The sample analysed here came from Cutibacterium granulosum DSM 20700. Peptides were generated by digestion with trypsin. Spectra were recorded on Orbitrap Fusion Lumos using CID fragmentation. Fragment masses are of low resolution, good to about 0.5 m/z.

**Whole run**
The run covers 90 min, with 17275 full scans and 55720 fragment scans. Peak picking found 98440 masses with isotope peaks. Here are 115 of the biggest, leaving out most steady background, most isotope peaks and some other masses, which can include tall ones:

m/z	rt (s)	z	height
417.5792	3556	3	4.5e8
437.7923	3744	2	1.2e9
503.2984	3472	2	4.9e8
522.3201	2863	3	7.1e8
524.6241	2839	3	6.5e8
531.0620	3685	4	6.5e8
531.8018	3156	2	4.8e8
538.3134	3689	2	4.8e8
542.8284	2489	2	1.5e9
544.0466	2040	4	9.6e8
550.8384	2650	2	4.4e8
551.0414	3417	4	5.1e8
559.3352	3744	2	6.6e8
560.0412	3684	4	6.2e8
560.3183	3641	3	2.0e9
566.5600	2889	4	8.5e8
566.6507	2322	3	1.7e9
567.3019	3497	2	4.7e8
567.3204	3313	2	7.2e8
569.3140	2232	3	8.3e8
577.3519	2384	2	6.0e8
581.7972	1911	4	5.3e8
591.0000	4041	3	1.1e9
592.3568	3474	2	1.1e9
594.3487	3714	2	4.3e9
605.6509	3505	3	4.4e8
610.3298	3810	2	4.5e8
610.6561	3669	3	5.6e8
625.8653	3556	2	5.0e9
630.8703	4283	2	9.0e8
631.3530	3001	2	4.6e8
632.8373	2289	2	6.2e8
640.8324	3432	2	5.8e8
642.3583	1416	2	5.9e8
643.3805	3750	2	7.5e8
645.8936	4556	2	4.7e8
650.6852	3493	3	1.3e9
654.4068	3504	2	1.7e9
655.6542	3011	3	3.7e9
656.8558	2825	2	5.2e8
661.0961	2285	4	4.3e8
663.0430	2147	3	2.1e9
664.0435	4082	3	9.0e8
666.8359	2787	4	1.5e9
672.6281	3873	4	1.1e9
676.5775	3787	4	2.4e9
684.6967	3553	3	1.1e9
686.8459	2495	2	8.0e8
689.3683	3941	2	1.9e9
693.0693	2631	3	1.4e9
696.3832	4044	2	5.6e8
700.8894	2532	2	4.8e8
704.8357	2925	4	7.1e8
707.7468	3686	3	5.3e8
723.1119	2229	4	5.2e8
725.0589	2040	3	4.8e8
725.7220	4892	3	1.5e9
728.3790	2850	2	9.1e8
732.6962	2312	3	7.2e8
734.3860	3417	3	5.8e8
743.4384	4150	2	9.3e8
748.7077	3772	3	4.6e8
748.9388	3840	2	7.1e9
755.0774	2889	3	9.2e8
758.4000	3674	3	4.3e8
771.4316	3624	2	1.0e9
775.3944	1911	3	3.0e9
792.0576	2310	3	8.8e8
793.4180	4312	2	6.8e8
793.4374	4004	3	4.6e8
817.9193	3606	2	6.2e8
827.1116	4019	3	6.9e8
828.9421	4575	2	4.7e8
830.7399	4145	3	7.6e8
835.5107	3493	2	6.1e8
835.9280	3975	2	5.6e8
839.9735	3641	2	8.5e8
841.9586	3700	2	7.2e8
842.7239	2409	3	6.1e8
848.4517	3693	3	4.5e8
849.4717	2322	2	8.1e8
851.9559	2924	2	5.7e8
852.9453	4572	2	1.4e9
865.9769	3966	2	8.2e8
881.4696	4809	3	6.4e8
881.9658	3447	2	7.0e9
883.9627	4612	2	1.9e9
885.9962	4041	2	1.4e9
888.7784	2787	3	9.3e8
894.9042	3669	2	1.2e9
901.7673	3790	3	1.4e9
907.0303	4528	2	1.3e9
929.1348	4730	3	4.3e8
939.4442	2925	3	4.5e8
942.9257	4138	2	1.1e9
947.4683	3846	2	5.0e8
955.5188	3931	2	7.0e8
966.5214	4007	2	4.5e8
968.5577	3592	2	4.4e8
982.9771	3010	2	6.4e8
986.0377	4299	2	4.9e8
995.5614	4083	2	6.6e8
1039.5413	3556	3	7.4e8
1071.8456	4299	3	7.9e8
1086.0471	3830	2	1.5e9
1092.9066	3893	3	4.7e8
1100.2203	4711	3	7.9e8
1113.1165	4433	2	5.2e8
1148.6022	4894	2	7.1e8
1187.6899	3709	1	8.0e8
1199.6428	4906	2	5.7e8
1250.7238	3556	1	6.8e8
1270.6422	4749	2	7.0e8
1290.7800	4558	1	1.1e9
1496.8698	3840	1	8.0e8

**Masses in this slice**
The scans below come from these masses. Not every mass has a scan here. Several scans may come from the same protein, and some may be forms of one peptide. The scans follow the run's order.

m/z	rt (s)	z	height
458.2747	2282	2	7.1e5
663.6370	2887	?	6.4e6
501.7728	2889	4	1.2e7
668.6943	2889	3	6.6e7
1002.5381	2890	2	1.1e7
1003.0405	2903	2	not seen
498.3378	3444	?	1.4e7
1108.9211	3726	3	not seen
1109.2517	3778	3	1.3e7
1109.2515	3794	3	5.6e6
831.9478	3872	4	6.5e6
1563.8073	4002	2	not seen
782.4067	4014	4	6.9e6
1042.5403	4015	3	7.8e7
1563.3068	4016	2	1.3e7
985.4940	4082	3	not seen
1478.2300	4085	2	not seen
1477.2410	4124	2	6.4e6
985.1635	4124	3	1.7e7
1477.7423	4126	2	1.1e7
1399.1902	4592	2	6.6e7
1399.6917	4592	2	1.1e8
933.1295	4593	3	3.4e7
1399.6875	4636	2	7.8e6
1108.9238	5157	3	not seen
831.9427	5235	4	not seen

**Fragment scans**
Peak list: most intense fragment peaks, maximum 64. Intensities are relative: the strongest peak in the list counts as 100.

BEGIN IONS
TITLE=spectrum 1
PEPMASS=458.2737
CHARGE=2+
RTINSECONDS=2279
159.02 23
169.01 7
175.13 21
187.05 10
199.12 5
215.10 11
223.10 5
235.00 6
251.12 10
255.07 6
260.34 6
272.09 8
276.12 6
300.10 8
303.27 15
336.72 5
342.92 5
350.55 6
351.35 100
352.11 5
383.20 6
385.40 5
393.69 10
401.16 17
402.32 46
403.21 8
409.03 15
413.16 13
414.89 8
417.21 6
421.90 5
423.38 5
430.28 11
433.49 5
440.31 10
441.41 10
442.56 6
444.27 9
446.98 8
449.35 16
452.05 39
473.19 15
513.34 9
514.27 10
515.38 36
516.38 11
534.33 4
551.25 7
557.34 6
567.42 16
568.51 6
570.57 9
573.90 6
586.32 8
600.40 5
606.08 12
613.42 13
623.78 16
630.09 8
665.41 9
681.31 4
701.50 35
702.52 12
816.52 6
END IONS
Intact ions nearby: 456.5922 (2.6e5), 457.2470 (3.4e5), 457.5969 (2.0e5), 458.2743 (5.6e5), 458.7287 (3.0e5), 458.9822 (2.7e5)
Assigned peaks: 175.13 y1, 303.27 y2, 402.32 y3, 515.38 y4, 701.50 y5, 351.35 y5 2+, 816.52 y6, 409.03 y6 2+, 215.10 b2, 401.16 b3, 514.27 b4, 613.42 b5, 383.20 b3-H2O, 187.05 a2, 449.35 precursor-H2O 2+, 159.02 immonium W, 403.21 y3 M+1, 516.38 y4 M+1, 702.52 y5 M+1
ID: VDWLVKR
Match probability: 0.99
Source protein: Chaperone protein DnaK (dnaK, U1FCX6)

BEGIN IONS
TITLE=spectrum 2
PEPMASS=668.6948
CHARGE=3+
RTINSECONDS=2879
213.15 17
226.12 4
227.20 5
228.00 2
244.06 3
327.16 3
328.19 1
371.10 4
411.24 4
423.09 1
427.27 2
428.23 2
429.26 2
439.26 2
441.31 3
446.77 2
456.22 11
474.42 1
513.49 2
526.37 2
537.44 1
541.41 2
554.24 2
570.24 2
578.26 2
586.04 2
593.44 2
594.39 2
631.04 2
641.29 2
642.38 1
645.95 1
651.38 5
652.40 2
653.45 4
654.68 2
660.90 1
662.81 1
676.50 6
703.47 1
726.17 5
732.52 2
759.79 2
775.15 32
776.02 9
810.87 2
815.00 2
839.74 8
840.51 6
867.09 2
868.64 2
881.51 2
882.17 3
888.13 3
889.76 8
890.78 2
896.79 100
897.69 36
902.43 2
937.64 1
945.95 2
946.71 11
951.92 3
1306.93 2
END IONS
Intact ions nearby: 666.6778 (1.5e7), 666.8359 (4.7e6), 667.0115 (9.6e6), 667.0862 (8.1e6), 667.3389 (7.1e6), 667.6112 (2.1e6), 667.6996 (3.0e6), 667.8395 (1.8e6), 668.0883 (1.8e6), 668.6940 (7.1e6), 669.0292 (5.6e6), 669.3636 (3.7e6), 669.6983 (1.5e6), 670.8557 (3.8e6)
Assigned peaks: 775.15 y15 2+, 839.74 y16 2+, 896.79 y17 2+, 213.15 b2, 327.16 b3, 456.22 b4, 439.26 b4-NH3, 428.23 a4
ID: IVNEPTAAALAYGLDKTEK
Match probability: 0.90
Source protein: Chaperone protein DnaK (dnaK, U1FCX6)

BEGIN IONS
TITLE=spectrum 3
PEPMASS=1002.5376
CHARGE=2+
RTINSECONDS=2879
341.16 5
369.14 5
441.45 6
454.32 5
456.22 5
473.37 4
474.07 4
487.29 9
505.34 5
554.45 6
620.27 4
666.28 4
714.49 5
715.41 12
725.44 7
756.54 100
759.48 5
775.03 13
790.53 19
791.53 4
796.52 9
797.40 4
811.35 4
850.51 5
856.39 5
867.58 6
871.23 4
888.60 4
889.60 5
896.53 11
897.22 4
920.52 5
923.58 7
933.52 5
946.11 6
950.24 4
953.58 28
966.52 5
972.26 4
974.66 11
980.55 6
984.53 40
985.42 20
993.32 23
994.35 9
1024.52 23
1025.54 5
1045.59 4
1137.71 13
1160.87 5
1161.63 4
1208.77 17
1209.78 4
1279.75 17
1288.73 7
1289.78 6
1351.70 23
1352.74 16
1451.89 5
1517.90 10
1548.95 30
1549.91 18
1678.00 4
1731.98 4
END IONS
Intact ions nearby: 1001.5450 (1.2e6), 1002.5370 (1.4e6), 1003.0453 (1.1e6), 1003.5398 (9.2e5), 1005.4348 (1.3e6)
The same neutral mass as scan 2, at another charge and at about the same time. Recurring here: that scan's b4, y15 2+ and y17 2+.
Assigned peaks: 505.34 y4, 620.27 y5, 790.53 y7, 953.58 y8, 1024.52 y9, 1137.71 y10, 1208.77 y11, 1279.75 y12, 1451.89 y14, 1548.95 y15, 775.03 y15 2+, 1678.00 y16, 896.53 y17 2+, 946.11 y18 2+, 456.22 b4, 725.44 b7, 796.52 b8, 867.58 b9, 980.55 b10, 487.29 y4-H2O, 715.41 y6-H2O, 850.51 b9-NH3, 993.32 precursor-H2O 2+, 791.53 y7 M+1, 797.40 b8 M+1, 1025.54 y9 M+1, 1209.78 y11 M+1, 1549.91 y15 M+1
ID: IVNEPTAAALAYGLDKTEK
Match probability: 0.99
Source protein: Chaperone protein DnaK (dnaK, U1FCX6)

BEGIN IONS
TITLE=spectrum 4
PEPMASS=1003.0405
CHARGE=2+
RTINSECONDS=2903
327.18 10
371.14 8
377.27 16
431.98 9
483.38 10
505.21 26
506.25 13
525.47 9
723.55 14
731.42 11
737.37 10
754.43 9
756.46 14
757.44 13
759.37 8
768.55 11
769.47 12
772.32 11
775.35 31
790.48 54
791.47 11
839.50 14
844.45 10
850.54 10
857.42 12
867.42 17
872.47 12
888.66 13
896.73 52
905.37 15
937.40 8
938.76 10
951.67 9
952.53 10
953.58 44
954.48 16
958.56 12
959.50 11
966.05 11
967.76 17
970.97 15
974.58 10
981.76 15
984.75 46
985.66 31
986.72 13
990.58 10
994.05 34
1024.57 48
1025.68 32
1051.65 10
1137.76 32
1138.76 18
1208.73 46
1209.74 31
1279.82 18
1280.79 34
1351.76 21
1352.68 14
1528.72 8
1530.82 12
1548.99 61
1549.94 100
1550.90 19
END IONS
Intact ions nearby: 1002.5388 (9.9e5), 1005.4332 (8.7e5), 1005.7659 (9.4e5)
Assigned peaks: 377.27 y3, 505.21 y4, 790.48 y7, 953.58 y8, 1024.57 y9, 1137.76 y10, 1208.73 y11, 1279.82 y12, 1548.99 y15, 775.35 y15 2+, 896.73 y17 2+, 327.18 b3, 867.42 b9, 1051.65 b11, 850.54 b9-NH3, 768.55 a8, 839.50 y16 2+ or a9, 791.47 y7 M+1, 954.48 y8 M+1, 1025.68 y9 M+1, 1138.76 y10 M+1, 1209.74 y11 M+1
ID: IVNEPTAAALAYGLDKTEK with an M+1 precursor
Match probability: 0.99
Source protein: Chaperone protein DnaK (dnaK, U1FCX6)

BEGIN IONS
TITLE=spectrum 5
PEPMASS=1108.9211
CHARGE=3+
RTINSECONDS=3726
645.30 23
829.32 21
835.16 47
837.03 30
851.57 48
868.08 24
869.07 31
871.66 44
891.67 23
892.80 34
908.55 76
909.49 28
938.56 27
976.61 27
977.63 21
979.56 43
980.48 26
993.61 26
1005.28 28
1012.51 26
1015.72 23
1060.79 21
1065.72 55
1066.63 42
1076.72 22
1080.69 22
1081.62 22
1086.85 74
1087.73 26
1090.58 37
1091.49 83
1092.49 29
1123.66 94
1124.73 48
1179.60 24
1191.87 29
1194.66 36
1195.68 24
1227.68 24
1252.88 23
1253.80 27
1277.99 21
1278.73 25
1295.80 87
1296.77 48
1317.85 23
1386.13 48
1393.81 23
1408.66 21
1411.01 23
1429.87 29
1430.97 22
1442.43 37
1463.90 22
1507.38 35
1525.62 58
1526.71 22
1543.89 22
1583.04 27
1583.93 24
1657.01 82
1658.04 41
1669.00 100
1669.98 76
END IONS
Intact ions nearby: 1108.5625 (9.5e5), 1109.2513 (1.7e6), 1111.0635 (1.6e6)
Assigned peaks: 851.57 y7, 908.55 y8, 979.56 y9, 1123.66 y11, 1194.66 y12, 1295.80 y13, 1669.00 y16, 835.16 y16 2+, 891.67 y17 2+, 1005.28 y19 2+, 1227.68 y23 2+, 1386.13 y26 2+, 1442.43 y27 2+, 871.66 b8, 1429.87 b13, 1543.89 b14, 1657.01 b15, 829.32 b15 2+, 1015.72 b18 2+, 1525.62 b29 2+, 909.49 y8 M+1, 980.48 y9 M+1, 1124.73 y11 M+1, 1195.68 y12 M+1, 1296.77 y13 M+1, 1430.97 b13 M+1, 1658.04 b15 M+1, 1669.98 y16 M+1
ID: AKIELSQTSETQINLPYITAGSAGPLHLDEK
Match probability: 0.99
Source protein: Chaperone protein DnaK (dnaK, U1FCX6)

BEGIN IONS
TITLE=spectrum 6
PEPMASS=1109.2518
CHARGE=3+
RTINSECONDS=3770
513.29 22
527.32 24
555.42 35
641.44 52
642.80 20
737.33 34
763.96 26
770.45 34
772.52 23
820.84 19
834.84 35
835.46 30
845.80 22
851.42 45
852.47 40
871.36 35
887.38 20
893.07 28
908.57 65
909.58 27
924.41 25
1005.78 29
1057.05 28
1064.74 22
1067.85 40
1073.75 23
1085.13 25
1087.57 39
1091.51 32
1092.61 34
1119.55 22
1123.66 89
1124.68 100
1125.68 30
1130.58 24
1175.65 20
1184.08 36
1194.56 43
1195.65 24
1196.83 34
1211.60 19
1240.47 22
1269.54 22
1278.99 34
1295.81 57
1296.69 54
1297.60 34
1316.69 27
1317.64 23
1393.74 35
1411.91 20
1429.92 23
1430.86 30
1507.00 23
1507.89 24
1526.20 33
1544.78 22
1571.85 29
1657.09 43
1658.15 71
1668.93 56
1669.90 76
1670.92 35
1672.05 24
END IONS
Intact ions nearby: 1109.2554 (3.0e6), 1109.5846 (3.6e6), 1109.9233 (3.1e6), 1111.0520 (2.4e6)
Assigned peaks: 641.44 y5, 851.42 y7, 908.57 y8, 1123.66 y11, 1194.56 y12, 1295.81 y13, 1571.85 y15, 1668.93 y16, 834.84 y16 2+, 1119.55 y21 2+, 1184.08 y22 2+, 924.41 y26 3+, 1507.00 y28 2+, 555.42 b5, 770.45 b7, 871.36 b8, 1087.57 b10, 1316.69 b12, 1429.92 b13, 772.52 b14 2+, 1657.09 b15, 1130.58 b21 2+, 1057.05 b19-H2O 2+, 909.58 y8 M+1, 1195.65 y12 M+1, 1296.69 y13 M+1, 1317.64 b12 M+1
ID: AKIELSQTSETQINLPYITAGSAGPLHLDEK with an M+1 precursor
Match probability: 0.85
Also possible: something else [0.15]
Source protein: Chaperone protein DnaK (dnaK, U1FCX6)

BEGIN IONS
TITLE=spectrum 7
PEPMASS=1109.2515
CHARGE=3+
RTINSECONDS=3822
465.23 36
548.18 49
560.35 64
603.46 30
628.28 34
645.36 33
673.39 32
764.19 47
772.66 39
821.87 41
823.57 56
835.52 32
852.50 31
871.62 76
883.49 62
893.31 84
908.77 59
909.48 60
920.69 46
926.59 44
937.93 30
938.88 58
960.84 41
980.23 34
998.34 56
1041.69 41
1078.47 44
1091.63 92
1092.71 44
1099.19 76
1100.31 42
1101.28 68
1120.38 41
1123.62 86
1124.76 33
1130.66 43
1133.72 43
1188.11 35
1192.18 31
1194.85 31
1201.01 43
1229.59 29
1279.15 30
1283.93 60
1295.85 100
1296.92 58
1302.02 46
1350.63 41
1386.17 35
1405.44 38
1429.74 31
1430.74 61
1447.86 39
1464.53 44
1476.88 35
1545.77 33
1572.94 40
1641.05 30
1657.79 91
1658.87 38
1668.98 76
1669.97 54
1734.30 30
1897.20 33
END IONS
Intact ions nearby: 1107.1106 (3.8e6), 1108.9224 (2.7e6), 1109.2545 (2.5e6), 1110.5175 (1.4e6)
Assigned peaks: 908.77 y8, 1123.62 y11, 1194.85 y12, 1295.85 y13, 1668.98 y16, 1897.20 y18, 1120.38 y21 2+, 1279.15 y24 2+, 1386.17 y26 2+, 871.62 b8, 1429.74 b13, 1130.66 b21 2+, 1641.05 b15-NH3, 1229.59 b24-H2O 2+ or b24-NH3 2+, 1124.76 y11 M+1, 1296.92 y13 M+1, 1669.97 y16 M+1
ID: AKIELSQTSETQIN[+0.9840]LPYITAGSAGPLHLDEK
Match probability: 0.20
Also possible: AKIELSQTSETQ[+0.9840]INLPYITAGSAGPLHLDEK [0.05]; something else [0.75]
The doubt is over which residue is modified.
Source protein: Chaperone protein DnaK (dnaK, U1FCX6), if the peptide is right

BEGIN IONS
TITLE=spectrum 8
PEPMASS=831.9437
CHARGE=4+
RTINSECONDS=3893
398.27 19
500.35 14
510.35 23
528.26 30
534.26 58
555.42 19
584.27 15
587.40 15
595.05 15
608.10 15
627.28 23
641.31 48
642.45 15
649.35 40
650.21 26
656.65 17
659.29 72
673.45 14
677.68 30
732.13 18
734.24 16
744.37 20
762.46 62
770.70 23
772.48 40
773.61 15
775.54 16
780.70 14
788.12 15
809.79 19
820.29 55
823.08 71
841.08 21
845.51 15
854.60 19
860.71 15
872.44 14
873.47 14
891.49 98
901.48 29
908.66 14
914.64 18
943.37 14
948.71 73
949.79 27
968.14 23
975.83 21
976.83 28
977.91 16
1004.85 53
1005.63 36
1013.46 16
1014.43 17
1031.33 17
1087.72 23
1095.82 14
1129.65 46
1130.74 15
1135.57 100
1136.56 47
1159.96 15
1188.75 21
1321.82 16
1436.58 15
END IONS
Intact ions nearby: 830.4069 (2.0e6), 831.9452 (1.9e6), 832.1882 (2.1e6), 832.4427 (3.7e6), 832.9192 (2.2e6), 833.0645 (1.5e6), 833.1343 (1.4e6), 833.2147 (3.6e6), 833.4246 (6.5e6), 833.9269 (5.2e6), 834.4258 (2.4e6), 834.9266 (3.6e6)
Assigned peaks: 641.31 y5, 908.66 y8, 891.49 y17 2+, 948.71 y18 2+, 555.42 b5, 770.70 b7, 1087.72 b10, 1188.75 b11, 659.29 b12 2+, 772.48 b14 2+, 854.60 b8-NH3, 820.29 b15-H2O 2+, 595.05 b11 2+ or y17 3+
ID: AKIELSQTSETQINLPYITAGSAGPLHLDEK
Match probability: 0.90
Source protein: Chaperone protein DnaK (dnaK, U1FCX6)

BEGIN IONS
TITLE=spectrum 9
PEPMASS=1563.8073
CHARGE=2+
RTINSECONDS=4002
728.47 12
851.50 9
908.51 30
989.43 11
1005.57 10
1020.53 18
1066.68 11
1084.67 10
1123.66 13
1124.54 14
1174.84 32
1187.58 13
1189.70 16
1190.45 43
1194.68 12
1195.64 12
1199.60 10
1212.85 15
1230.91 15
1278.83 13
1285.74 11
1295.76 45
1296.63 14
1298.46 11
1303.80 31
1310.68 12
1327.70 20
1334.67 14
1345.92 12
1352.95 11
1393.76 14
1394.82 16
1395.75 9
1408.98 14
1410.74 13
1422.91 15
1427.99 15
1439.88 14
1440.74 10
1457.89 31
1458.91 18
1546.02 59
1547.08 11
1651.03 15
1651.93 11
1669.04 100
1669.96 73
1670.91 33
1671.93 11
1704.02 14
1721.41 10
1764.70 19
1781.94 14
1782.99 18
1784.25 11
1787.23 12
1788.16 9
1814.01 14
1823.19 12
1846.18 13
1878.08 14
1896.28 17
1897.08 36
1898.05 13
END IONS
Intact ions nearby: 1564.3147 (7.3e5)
Compared with scan 5, the neutral mass is about 198.14 Da lighter. Shared peaks include scan 5's y7, y8, y11, y12, y13, y16 and y19 2+. Moved by the same mass: scan 5's b14 to 1345.92 (b12 here).
Assigned peaks: 851.50 y7, 908.51 y8, 1066.68 y10, 1123.66 y11, 1194.68 y12, 1295.76 y13, 1408.98 y14, 1669.04 y16, 1781.94 y17, 1897.08 y18, 1005.57 y19 2+, 989.43 b9, 1230.91 b11, 1345.92 b12, 1651.03 y16-H2O, 1212.85 b11-H2O, 1327.70 b12-H2O, 1814.01 b16-H2O, 1278.83 y24 2+ or y13-NH3, 1296.63 y13 M+1, 1651.93 y16-H2O M+1, 1669.96 y16 M+1, 1782.99 y17 M+1, 1898.05 y18 M+1
ID: IELSQTSETQIN[+0.9840]LPYITAGSAGPLHLDEK
Match probability: 0.55
Also possible: IELSQTSETQINLPYITAGSAGPLHLDEK with an M+1 precursor [0.35]
Either deamidation, or the instrument picked a heavier isotope.
Source protein: Chaperone protein DnaK (dnaK, U1FCX6)

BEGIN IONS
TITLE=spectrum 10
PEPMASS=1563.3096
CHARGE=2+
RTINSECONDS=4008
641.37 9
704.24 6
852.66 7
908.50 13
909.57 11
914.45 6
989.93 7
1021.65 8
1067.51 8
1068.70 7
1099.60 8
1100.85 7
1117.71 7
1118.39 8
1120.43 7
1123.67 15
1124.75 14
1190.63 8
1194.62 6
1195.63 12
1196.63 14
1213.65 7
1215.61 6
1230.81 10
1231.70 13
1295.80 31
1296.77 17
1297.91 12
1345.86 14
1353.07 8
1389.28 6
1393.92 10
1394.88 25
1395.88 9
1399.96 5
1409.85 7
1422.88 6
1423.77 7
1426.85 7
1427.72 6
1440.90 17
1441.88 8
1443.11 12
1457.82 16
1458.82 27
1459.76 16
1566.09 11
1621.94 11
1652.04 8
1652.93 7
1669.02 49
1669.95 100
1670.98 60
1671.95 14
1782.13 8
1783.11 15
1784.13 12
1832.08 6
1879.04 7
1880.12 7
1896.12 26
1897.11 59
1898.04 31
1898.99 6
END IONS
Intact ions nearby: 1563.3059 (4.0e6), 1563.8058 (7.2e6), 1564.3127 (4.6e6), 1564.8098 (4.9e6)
Relative to scan 5, the neutral mass is about 199.14 Da lighter. Recurring here: that scan's y8, y11, y12, y13 and y16. Moved by the same mass: that scan's b13 to 1230.81 (b11 here), b15 to 1457.82 (b13 here).
Assigned peaks: 641.37 y5, 908.50 y8, 1123.67 y11, 1194.62 y12, 1295.80 y13, 1669.02 y16, 1782.13 y17, 1896.12 y18, 1117.71 b10, 1230.81 b11, 1457.82 b13, 1879.04 y18-NH3, 1099.60 b10-H2O, 1213.65 b11-NH3, 1440.90 b13-NH3, 1296.77 y13 M+1, 1441.88 b13-NH3 M+1, 1880.12 y18-NH3 M+1
ID: IELSQTSETQINLPYITAGSAGPLHLDEK
Match probability: 0.90
Source protein: Chaperone protein DnaK (dnaK, U1FCX6)

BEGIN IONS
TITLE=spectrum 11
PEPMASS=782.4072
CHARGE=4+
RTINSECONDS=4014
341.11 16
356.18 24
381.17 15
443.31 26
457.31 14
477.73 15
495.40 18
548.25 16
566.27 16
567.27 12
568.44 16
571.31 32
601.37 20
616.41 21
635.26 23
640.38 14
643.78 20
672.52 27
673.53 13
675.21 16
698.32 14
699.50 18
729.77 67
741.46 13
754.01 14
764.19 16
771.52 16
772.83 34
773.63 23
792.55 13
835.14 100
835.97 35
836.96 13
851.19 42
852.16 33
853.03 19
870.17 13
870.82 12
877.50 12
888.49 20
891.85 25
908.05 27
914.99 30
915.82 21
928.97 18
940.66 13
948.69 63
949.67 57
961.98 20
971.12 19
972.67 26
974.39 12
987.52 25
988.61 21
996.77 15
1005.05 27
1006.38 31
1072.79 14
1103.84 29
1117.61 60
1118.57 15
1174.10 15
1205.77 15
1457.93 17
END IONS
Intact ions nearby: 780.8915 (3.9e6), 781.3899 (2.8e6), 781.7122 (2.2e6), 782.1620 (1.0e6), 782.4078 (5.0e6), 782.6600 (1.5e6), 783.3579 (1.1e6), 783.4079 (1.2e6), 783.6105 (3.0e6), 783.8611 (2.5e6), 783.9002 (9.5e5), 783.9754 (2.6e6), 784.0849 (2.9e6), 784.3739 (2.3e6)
Assigned peaks: 835.14 y16 2+, 891.85 y17 2+, 948.69 y18 2+, 961.98 y27 3+, 356.18 b3, 443.31 b4, 571.31 b5, 672.52 b6, 888.49 b8, 1117.61 b10, 1457.93 b13, 741.46 b7-H2O, 1005.05 y19 2+ or y28 3+, 673.53 b6 M+1, 1118.57 b10 M+1
ID: IELSQTSETQINLPYITAGSAGPLHLDEK with an M+1 precursor
Match probability: 0.90
Source protein: Chaperone protein DnaK (dnaK, U1FCX6)

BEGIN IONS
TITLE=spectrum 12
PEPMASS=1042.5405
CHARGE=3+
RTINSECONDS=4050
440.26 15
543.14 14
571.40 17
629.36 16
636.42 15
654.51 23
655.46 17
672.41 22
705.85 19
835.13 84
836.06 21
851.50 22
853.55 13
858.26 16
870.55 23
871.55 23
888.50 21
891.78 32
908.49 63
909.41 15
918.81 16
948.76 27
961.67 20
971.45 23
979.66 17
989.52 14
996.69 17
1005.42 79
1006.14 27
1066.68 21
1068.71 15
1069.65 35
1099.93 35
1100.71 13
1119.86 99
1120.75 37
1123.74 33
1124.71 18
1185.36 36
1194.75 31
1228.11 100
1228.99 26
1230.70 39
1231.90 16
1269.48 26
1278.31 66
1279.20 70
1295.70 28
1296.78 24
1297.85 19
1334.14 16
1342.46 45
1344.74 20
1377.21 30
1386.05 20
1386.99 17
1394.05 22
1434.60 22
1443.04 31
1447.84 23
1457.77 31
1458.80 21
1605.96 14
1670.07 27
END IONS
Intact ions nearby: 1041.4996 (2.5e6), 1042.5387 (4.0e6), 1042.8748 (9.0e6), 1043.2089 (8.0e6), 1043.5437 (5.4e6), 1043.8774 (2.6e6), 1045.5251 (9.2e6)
The same neutral mass as scan 10, in a different charge state. Shared peaks include that scan's b11, b13, y8, y11, y12 and y13.
Assigned peaks: 851.50 y7, 908.49 y8, 979.66 y9, 1066.68 y10, 1123.74 y11, 1194.75 y12, 1295.70 y13, 835.13 y16 2+, 891.78 y17 2+, 948.76 y18 2+, 1005.42 y19 2+, 1119.86 y21 2+, 1228.11 y23 2+, 1278.31 y24 2+, 1342.46 y25 2+, 1386.05 y26 2+, 571.40 b5, 672.41 b6, 888.50 b8, 989.52 b9, 1230.70 b11, 1344.74 b12, 1457.77 b13, 870.55 b8-H2O, 971.45 b9-H2O, 909.41 y8 M+1, 1124.71 y11 M+1, 1231.90 b11 M+1, 1296.78 y13 M+1, 1458.80 b13 M+1
ID: IELSQTSETQINLPYITAGSAGPLHLDEK
Match probability: 0.99
Source protein: Chaperone protein DnaK (dnaK, U1FCX6)

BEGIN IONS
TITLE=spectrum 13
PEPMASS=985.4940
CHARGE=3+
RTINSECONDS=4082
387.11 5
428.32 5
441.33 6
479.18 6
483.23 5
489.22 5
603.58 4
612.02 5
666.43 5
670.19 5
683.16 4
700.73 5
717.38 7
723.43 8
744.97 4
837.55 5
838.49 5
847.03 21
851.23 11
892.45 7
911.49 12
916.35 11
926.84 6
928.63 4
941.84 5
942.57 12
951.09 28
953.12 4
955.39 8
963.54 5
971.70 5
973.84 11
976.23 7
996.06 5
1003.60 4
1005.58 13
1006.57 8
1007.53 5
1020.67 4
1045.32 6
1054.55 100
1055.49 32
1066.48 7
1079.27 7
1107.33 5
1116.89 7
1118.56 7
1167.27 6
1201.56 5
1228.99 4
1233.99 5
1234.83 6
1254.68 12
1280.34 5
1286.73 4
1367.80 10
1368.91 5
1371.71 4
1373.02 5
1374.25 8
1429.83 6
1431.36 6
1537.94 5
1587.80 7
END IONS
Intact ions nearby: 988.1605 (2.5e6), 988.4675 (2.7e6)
Assigned peaks: 489.22 y4, 723.43 y6, 1054.55 y9, 1254.68 y11, 1367.80 y12, 1537.94 y14, 1005.58 b9, 1201.56 b11, 744.97 b14 2+, 1587.80 b15, 851.23 b16 2+, 951.09 b18 2+, 1006.57 b9 M+1, 1055.49 y9 M+1, 1368.91 y12 M+1
ID: RDAEAYLGEPVTN[+0.9840]AVITVPAYFSDAQR
Match probability: 0.85
Also possible: something else [0.15]
Source protein: Chaperone protein DnaK (dnaK, U1FCX6)

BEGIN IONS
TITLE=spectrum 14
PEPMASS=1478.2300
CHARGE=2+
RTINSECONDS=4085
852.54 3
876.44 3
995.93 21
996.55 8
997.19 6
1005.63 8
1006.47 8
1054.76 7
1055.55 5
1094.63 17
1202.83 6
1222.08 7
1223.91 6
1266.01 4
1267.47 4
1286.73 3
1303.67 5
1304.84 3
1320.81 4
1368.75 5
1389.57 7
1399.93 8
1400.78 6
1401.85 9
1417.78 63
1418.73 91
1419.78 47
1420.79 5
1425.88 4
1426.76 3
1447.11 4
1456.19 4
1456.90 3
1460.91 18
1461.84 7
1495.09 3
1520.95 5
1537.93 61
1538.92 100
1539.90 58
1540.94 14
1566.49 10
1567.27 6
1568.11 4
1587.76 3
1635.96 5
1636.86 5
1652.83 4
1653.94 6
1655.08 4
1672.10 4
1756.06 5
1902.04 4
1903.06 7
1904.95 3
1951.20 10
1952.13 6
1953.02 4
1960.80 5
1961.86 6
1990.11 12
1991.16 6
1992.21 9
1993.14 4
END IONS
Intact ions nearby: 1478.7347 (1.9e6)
Assigned peaks: 1368.75 y12, 1538.92 y14, 1653.94 y15, 1951.20 y18, 876.44 b8, 1005.63 b9, 1417.78 b13, 1587.76 b15, 1520.95 y14-H2O, 1635.96 y15-H2O, 1399.93 b13-H2O, 1460.91 a14, 1539.90 y14 M+1, 1655.08 y15 M+1, 1952.13 y18 M+1
ID: RDAEAYLGEPVTN[+0.9840]AVITVPAYFSDAQ[+0.9840]R
Match probability: 0.50
Also possible: something else [0.50]
Source protein: Chaperone protein DnaK (dnaK, U1FCX6), if the peptide is right

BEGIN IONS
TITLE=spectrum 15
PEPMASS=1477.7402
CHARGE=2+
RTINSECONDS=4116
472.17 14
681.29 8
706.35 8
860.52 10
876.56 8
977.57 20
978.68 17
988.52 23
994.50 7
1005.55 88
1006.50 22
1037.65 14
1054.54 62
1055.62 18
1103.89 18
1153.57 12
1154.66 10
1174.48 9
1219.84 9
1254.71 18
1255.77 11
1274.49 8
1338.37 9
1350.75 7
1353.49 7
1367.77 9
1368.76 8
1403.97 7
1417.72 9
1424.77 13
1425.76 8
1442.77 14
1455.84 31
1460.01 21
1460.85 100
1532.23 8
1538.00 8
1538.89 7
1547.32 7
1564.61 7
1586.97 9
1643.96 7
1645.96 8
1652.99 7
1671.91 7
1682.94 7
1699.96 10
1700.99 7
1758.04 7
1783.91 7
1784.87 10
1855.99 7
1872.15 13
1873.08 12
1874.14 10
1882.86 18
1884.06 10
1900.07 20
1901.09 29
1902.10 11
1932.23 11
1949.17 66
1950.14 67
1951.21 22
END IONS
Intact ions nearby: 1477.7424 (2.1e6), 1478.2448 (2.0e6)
Assigned peaks: 1054.54 y9, 1153.57 y10, 1254.71 y11, 1367.77 y12, 1538.00 y14, 1949.17 y18, 472.17 b4, 876.56 b8, 1005.55 b9, 1586.97 b15, 1699.96 b16, 1900.07 b18, 1350.75 y12-NH3, 988.52 b9-NH3, 1682.94 b16-NH3, 1783.91 b17-NH3, 977.57 a9, 1671.91 a16, 1006.50 b9 M+1, 1055.62 y9 M+1, 1154.66 y10 M+1, 1255.77 y11 M+1, 1368.76 y12 M+1, 1538.89 y14 M+1, 1700.99 b16 M+1, 1784.87 b17-NH3 M+1, 1901.09 b18 M+1, 1950.14 y18 M+1
ID: RDAEAYLGEPVTNAVITVPAYFSDAQR with an M+1 precursor
Match probability: 0.45
Also possible: RDAEAYLGEPVTN[+0.9840]AVITVPAYFSDAQR [0.45]
Either deamidation, or the instrument picked a heavier isotope.
Source protein: Chaperone protein DnaK (dnaK, U1FCX6)

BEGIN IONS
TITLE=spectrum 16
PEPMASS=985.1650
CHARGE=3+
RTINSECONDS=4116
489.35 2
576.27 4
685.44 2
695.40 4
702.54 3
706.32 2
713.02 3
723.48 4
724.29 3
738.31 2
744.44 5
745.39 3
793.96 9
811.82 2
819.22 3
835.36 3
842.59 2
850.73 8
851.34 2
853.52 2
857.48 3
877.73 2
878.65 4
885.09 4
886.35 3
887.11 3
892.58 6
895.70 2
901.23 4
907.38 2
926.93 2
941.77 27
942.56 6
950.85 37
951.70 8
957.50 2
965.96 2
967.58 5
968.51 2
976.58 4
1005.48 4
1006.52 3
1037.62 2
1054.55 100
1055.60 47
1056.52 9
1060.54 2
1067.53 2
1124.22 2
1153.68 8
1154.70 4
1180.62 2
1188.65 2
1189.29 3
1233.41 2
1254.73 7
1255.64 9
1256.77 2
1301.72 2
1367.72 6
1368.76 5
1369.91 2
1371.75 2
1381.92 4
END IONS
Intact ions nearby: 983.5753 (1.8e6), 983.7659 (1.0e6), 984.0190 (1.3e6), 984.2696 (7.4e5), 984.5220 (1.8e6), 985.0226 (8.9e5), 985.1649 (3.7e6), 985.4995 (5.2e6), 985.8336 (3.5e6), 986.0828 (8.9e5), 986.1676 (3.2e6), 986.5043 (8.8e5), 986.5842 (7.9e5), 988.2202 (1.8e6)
Against scan 13, the neutral mass is about 0.99 Da lighter. The peaks in common include that scan's b9, b16 2+, b18 2+, y4, y6, y9, y11 and y12.
Assigned peaks: 489.35 y4, 723.48 y6, 957.50 y8, 1054.55 y9, 1153.68 y10, 1254.73 y11, 1367.72 y12, 1005.48 b9, 744.44 b14 2+, 793.96 b15 2+, 850.73 b16 2+, 901.23 b17 2+, 950.85 b18 2+, 941.77 b18-H2O 2+, 724.29 y6 M+1, 1006.52 b9 M+1, 1055.60 y9 M+1, 1154.70 y10 M+1, 1368.76 y12 M+1
ID: RDAEAYLGEPVTNAVITVPAYFSDAQR
Match probability: 0.99
Source protein: Chaperone protein DnaK (dnaK, U1FCX6)

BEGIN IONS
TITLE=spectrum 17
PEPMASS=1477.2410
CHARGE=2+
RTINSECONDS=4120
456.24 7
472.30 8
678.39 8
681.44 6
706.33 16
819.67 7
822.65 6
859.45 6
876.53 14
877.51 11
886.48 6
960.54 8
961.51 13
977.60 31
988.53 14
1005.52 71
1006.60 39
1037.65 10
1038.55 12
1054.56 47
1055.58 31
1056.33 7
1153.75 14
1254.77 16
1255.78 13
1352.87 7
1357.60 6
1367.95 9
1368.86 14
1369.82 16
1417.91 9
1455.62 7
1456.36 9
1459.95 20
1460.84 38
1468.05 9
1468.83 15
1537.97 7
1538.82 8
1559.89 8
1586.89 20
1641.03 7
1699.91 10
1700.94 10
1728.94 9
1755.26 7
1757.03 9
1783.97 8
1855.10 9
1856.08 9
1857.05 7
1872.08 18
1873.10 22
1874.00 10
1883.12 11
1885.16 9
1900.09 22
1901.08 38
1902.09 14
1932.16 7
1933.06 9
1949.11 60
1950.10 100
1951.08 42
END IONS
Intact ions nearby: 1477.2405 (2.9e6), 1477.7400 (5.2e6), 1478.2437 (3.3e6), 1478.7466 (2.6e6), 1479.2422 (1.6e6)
The same neutral mass as scan 16, in a different charge state and at about the same time. Shared peaks include scan 16's b9, y9, y10, y11 and y12.
Assigned peaks: 886.48 y7, 1054.56 y9, 1153.75 y10, 1254.77 y11, 1367.95 y12, 1537.97 y14, 1949.11 y18, 706.33 b6, 819.67 b7, 876.53 b8, 1005.52 b9, 1586.89 b15, 1699.91 b16, 1900.09 b18, 1037.65 y9-NH3, 1932.16 y18-NH3, 859.45 b8-NH3, 988.53 b9-NH3, 1783.97 b17-NH3, 1883.12 b18-NH3, 678.39 a6, 977.60 a9, 1872.08 a18, 1006.60 b9 M+1, 1055.58 y9 M+1, 1255.78 y11 M+1, 1538.82 y14 M+1, 1700.94 b16 M+1, 1933.06 y18-NH3 M+1
ID: RDAEAYLGEPVTNAVITVPAYFSDAQR
Match probability: 0.90
Source protein: Chaperone protein DnaK (dnaK, U1FCX6)

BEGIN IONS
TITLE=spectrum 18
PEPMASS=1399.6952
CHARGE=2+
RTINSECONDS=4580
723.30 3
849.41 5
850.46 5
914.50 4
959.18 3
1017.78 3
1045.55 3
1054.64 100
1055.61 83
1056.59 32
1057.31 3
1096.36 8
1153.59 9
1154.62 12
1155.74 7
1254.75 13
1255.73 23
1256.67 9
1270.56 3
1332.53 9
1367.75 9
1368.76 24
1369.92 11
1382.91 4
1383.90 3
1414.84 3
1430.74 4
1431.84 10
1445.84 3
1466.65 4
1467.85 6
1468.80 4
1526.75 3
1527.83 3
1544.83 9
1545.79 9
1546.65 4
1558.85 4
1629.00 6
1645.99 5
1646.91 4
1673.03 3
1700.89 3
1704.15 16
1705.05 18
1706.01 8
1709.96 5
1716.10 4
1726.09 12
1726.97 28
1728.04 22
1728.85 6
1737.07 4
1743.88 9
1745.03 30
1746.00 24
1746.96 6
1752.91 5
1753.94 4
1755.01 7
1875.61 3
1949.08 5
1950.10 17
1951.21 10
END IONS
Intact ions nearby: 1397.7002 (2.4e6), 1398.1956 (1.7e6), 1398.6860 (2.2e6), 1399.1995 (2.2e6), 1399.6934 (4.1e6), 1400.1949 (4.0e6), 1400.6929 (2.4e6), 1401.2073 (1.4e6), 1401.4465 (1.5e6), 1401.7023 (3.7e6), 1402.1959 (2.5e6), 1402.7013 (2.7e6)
Relative to scan 13, the neutral mass is about 156.08 Da lighter. The peaks in common include that scan's y6, y9, y11 and y12. Moved by the same mass: that scan's b9 to 849.41 (b8 here), b11 to 1045.55 (b10 here), b15 to 1431.84 (b14 here).
Assigned peaks: 723.30 y6, 1054.64 y9, 1153.59 y10, 1254.75 y11, 1367.75 y12, 1950.10 y18, 849.41 b8, 1045.55 b10, 1431.84 b14, 1544.83 b15, 1645.99 b16, 1745.03 b17, 1414.84 b14-NH3, 1526.75 b15-H2O, 1629.00 b16-NH3, 1726.97 b17-H2O, 1055.61 y9 M+1, 1545.79 b15 M+1, 1646.91 b16 M+1, 1728.04 b17-H2O M+1, 1746.00 b17 M+1, 1951.21 y18 M+1
ID: DAEAYLGEPVTN[+0.9840]AVITVPAYFSDAQR
Match probability: 0.90
Source protein: Chaperone protein DnaK (dnaK, U1FCX6)

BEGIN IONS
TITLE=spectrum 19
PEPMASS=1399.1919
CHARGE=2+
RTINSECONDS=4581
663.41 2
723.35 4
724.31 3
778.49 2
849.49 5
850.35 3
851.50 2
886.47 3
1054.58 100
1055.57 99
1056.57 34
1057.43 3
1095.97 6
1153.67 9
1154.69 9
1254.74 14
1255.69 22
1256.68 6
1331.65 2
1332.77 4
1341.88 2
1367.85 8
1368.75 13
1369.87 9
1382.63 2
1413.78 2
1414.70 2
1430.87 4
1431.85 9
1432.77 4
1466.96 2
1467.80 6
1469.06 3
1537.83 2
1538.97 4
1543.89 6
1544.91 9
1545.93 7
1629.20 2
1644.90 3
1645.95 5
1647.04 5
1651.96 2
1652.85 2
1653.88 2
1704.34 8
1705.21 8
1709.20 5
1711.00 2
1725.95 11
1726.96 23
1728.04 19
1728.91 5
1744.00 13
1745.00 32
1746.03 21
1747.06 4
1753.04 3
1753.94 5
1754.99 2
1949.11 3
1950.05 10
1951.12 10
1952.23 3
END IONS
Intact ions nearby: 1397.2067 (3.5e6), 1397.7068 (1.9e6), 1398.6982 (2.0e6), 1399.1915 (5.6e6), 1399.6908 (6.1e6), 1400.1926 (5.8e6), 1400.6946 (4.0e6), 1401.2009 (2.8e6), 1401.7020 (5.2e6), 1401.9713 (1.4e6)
Relative to scan 18, the neutral mass is about 1.01 Da lighter. Shared peaks include that scan's b8, y6, y9, y10, y11 and y12.
Assigned peaks: 723.35 y6, 886.47 y7, 1054.58 y9, 1153.67 y10, 1254.74 y11, 1367.85 y12, 1466.96 y13, 1537.83 y14, 1651.96 y15, 1753.04 y16, 1949.11 y18, 1341.88 y25 2+, 663.41 b6, 849.49 b8, 1331.65 b13, 1430.87 b14, 1543.89 b15, 1644.90 b16, 1744.00 b17, 1413.78 b14-NH3, 1725.95 b17-H2O, 1726.96 b17-NH3, 850.35 b8 M+1, 1414.70 b14-NH3 M+1, 1652.85 y15 M+1, 1728.04 b17-NH3 M+1
ID: DAEAYLGEPVTNAVITVPAYFSDAQR
Match probability: 0.99
Source protein: Chaperone protein DnaK (dnaK, U1FCX6)

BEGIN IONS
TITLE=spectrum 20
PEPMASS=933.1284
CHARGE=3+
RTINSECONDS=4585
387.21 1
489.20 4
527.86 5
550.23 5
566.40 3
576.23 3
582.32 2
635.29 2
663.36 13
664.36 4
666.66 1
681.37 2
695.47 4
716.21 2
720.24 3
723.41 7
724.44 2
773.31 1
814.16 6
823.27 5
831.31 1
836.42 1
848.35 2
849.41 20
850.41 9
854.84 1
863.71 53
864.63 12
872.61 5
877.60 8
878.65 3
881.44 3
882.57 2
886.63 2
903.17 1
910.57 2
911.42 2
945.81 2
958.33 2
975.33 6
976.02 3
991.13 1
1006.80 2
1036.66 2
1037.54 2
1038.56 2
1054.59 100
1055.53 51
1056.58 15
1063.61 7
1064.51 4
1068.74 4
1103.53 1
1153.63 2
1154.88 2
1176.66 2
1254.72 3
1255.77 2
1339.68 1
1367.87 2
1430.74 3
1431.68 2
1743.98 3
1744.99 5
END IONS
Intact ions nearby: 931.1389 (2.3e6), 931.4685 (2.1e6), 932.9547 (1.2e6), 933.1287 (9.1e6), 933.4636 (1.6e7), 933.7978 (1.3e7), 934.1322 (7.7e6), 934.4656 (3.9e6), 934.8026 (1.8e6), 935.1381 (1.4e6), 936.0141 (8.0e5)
Same neutral mass as scan 19, in a different charge state and at about the same time. Recurring here: scan 19's b6, b8, b14, b17, y6, y9, y10 and y11.
Assigned peaks: 489.20 y4, 576.23 y5, 723.41 y6, 1054.59 y9, 527.86 y9 2+, 1153.63 y10, 1254.72 y11, 975.33 y18 2+, 387.21 b4, 550.23 b5, 663.36 b6, 720.24 b7, 849.41 b8, 1430.74 b14, 1743.98 b17, 872.61 b17 2+, 814.16 b16-H2O 2+, 863.71 b17-H2O 2+, 664.36 b6 M+1, 724.44 y6 M+1, 850.41 b8 M+1, 1055.53 y9 M+1, 1255.77 y11 M+1, 1431.68 b14 M+1
ID: DAEAYLGEPVTNAVITVPAYFSDAQR
Match probability: 0.99
Source protein: Chaperone protein DnaK (dnaK, U1FCX6)

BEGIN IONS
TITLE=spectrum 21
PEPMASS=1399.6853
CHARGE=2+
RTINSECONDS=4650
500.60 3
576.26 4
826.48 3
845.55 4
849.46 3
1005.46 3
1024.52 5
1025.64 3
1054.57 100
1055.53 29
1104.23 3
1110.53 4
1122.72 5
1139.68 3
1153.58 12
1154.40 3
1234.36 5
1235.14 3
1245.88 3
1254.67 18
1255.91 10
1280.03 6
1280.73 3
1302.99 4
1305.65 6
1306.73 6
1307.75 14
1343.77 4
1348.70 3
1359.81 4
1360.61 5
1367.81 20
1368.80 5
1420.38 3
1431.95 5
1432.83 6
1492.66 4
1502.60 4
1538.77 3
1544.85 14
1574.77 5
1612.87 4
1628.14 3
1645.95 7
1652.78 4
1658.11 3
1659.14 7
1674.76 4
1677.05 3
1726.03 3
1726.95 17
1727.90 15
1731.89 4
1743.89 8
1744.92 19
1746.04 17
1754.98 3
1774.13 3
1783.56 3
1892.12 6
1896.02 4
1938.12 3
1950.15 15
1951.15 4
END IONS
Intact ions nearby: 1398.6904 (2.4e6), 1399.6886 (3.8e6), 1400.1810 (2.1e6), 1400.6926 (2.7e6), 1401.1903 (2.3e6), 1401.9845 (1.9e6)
The same precursor as scan 18. The peaks in common include that scan's b15, b16, b17, y9, y10, y11, y12 and y18.
Assigned peaks: 576.26 y5, 1054.57 y9, 1153.58 y10, 1254.67 y11, 1367.81 y12, 1950.15 y18, 1306.73 y24 2+, 849.46 b8, 1544.85 b15, 1645.95 b16, 1744.92 b17, 1726.95 b17-H2O, 1896.02 b19-NH3, 1055.53 y9 M+1, 1154.40 y10 M+1, 1368.80 y12 M+1, 1746.04 b17 M+1, 1951.15 y18 M+1
ID: DAEAYLGEPVTN[+0.9840]AVITVPAYFSDAQR
Match probability: 0.70
Also possible: something else [0.30]
Source protein: Chaperone protein DnaK (dnaK, U1FCX6), if the peptide is right

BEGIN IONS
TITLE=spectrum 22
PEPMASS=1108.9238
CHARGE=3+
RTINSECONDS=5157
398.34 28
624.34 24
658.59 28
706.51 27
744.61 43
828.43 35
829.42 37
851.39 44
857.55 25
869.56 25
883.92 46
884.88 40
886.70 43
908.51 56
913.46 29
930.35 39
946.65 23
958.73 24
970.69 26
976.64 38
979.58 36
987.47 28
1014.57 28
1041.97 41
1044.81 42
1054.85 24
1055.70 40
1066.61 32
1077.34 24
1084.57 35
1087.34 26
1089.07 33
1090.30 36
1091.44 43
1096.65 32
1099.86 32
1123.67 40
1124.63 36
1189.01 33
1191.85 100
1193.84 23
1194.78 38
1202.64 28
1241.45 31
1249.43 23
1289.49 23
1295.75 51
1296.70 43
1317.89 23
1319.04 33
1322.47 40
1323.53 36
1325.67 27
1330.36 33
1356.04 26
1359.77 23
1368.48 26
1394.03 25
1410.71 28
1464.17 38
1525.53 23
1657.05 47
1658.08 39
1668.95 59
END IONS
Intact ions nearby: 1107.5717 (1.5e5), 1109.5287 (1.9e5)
Same precursor as scan 5, but 24 min later. Shared peaks include that scan's b15 2+, b29 2+, y8, y9, y11, y12, y13 and y16.
Assigned peaks: 908.51 y8, 979.58 y9, 1066.61 y10, 1123.67 y11, 1194.78 y12, 1295.75 y13, 1668.95 y16, 958.73 b9, 1657.05 b15, 829.42 b15 2+, 1525.53 b29 2+, 624.34 y5-NH3, 1296.70 y13 M+1, 1658.08 b15 M+1
ID: AKIELSQTSETQINLPYITAGSAGPLHLDEK
Match probability: 0.90
Source protein: Chaperone protein DnaK (dnaK, U1FCX6)

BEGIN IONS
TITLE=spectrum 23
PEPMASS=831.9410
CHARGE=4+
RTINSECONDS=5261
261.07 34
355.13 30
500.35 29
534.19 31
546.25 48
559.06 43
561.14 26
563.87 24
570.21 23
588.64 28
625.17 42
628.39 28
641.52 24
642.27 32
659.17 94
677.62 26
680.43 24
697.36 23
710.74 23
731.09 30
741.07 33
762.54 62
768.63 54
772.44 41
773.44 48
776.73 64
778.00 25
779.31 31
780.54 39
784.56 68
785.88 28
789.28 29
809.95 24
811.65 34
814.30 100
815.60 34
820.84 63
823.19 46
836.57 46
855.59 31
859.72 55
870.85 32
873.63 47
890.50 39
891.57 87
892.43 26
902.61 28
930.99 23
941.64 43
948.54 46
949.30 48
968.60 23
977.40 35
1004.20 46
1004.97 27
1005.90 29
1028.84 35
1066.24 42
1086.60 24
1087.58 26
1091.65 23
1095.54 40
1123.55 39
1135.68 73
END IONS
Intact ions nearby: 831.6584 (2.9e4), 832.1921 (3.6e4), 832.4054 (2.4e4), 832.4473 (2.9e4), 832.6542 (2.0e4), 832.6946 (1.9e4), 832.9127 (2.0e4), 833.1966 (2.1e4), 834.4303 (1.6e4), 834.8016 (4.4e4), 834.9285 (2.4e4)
Same precursor as scan 8, but 23 min later. Recurring here: scan 8's b10, b14 2+, y5, y17 2+ and y18 2+.
Assigned peaks: 641.52 y5, 1123.55 y11, 891.57 y17 2+, 948.54 y18 2+, 642.27 b6, 1087.58 b10, 772.44 b14 2+, 1066.24 b19 2+
ID: AKIELSQTSETQINLPYITAGSAGPLHLDEK
Match probability: 0.90
Source protein: Chaperone protein DnaK (dnaK, U1FCX6)

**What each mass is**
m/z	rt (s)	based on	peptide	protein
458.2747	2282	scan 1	VDWLVKR	dnaK
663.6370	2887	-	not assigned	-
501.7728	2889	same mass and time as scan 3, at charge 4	IVNEPTAAALAYGLDKTEK	dnaK
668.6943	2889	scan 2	IVNEPTAAALAYGLDKTEK	dnaK
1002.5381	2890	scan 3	IVNEPTAAALAYGLDKTEK	dnaK
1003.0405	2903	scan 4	IVNEPTAAALAYGLDKTEK with an M+1 precursor	dnaK
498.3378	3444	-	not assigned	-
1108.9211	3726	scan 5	AKIELSQTSETQINLPYITAGSAGPLHLDEK	dnaK
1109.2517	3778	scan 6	AKIELSQTSETQINLPYITAGSAGPLHLDEK with an M+1 precursor	dnaK
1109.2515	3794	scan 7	AKIELSQTSETQIN[+0.9840]LPYITAGSAGPLHLDEK (only a guess)	dnaK, if the peptide is right
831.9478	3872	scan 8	AKIELSQTSETQINLPYITAGSAGPLHLDEK	dnaK
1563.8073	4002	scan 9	IELSQTSETQIN[+0.9840]LPYITAGSAGPLHLDEK (uncertain)	dnaK
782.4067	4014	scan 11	IELSQTSETQINLPYITAGSAGPLHLDEK with an M+1 precursor	dnaK
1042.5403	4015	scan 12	IELSQTSETQINLPYITAGSAGPLHLDEK	dnaK
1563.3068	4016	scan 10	IELSQTSETQINLPYITAGSAGPLHLDEK	dnaK
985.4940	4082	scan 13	RDAEAYLGEPVTN[+0.9840]AVITVPAYFSDAQR	dnaK
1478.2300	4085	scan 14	RDAEAYLGEPVTN[+0.9840]AVITVPAYFSDAQ[+0.9840]R (only a guess)	dnaK, if the peptide is right
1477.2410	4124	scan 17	RDAEAYLGEPVTNAVITVPAYFSDAQR	dnaK
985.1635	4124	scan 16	RDAEAYLGEPVTNAVITVPAYFSDAQR	dnaK
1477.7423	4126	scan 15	RDAEAYLGEPVTNAVITVPAYFSDAQR with an M+1 precursor (uncertain)	dnaK
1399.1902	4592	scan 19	DAEAYLGEPVTNAVITVPAYFSDAQR	dnaK
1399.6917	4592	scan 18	DAEAYLGEPVTN[+0.9840]AVITVPAYFSDAQR	dnaK
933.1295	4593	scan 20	DAEAYLGEPVTNAVITVPAYFSDAQR	dnaK
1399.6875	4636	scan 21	DAEAYLGEPVTN[+0.9840]AVITVPAYFSDAQR (uncertain)	dnaK, if the peptide is right
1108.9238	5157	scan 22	AKIELSQTSETQINLPYITAGSAGPLHLDEK	dnaK
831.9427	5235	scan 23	AKIELSQTSETQINLPYITAGSAGPLHLDEK	dnaK

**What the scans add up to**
- Scans 1, 2, 3, 4, 5, 6, 8, 9, 10, 11, 12, 13, 15, 16, 17, 18, 19, 20, 22 and 23: 6 peptides of Chaperone protein DnaK (dnaK, U1FCX6). These scans cover residues 101-127, 144-162, 209-215 and 241-271 of its 615 residues. Scans 7, 14 and 21 may belong here too.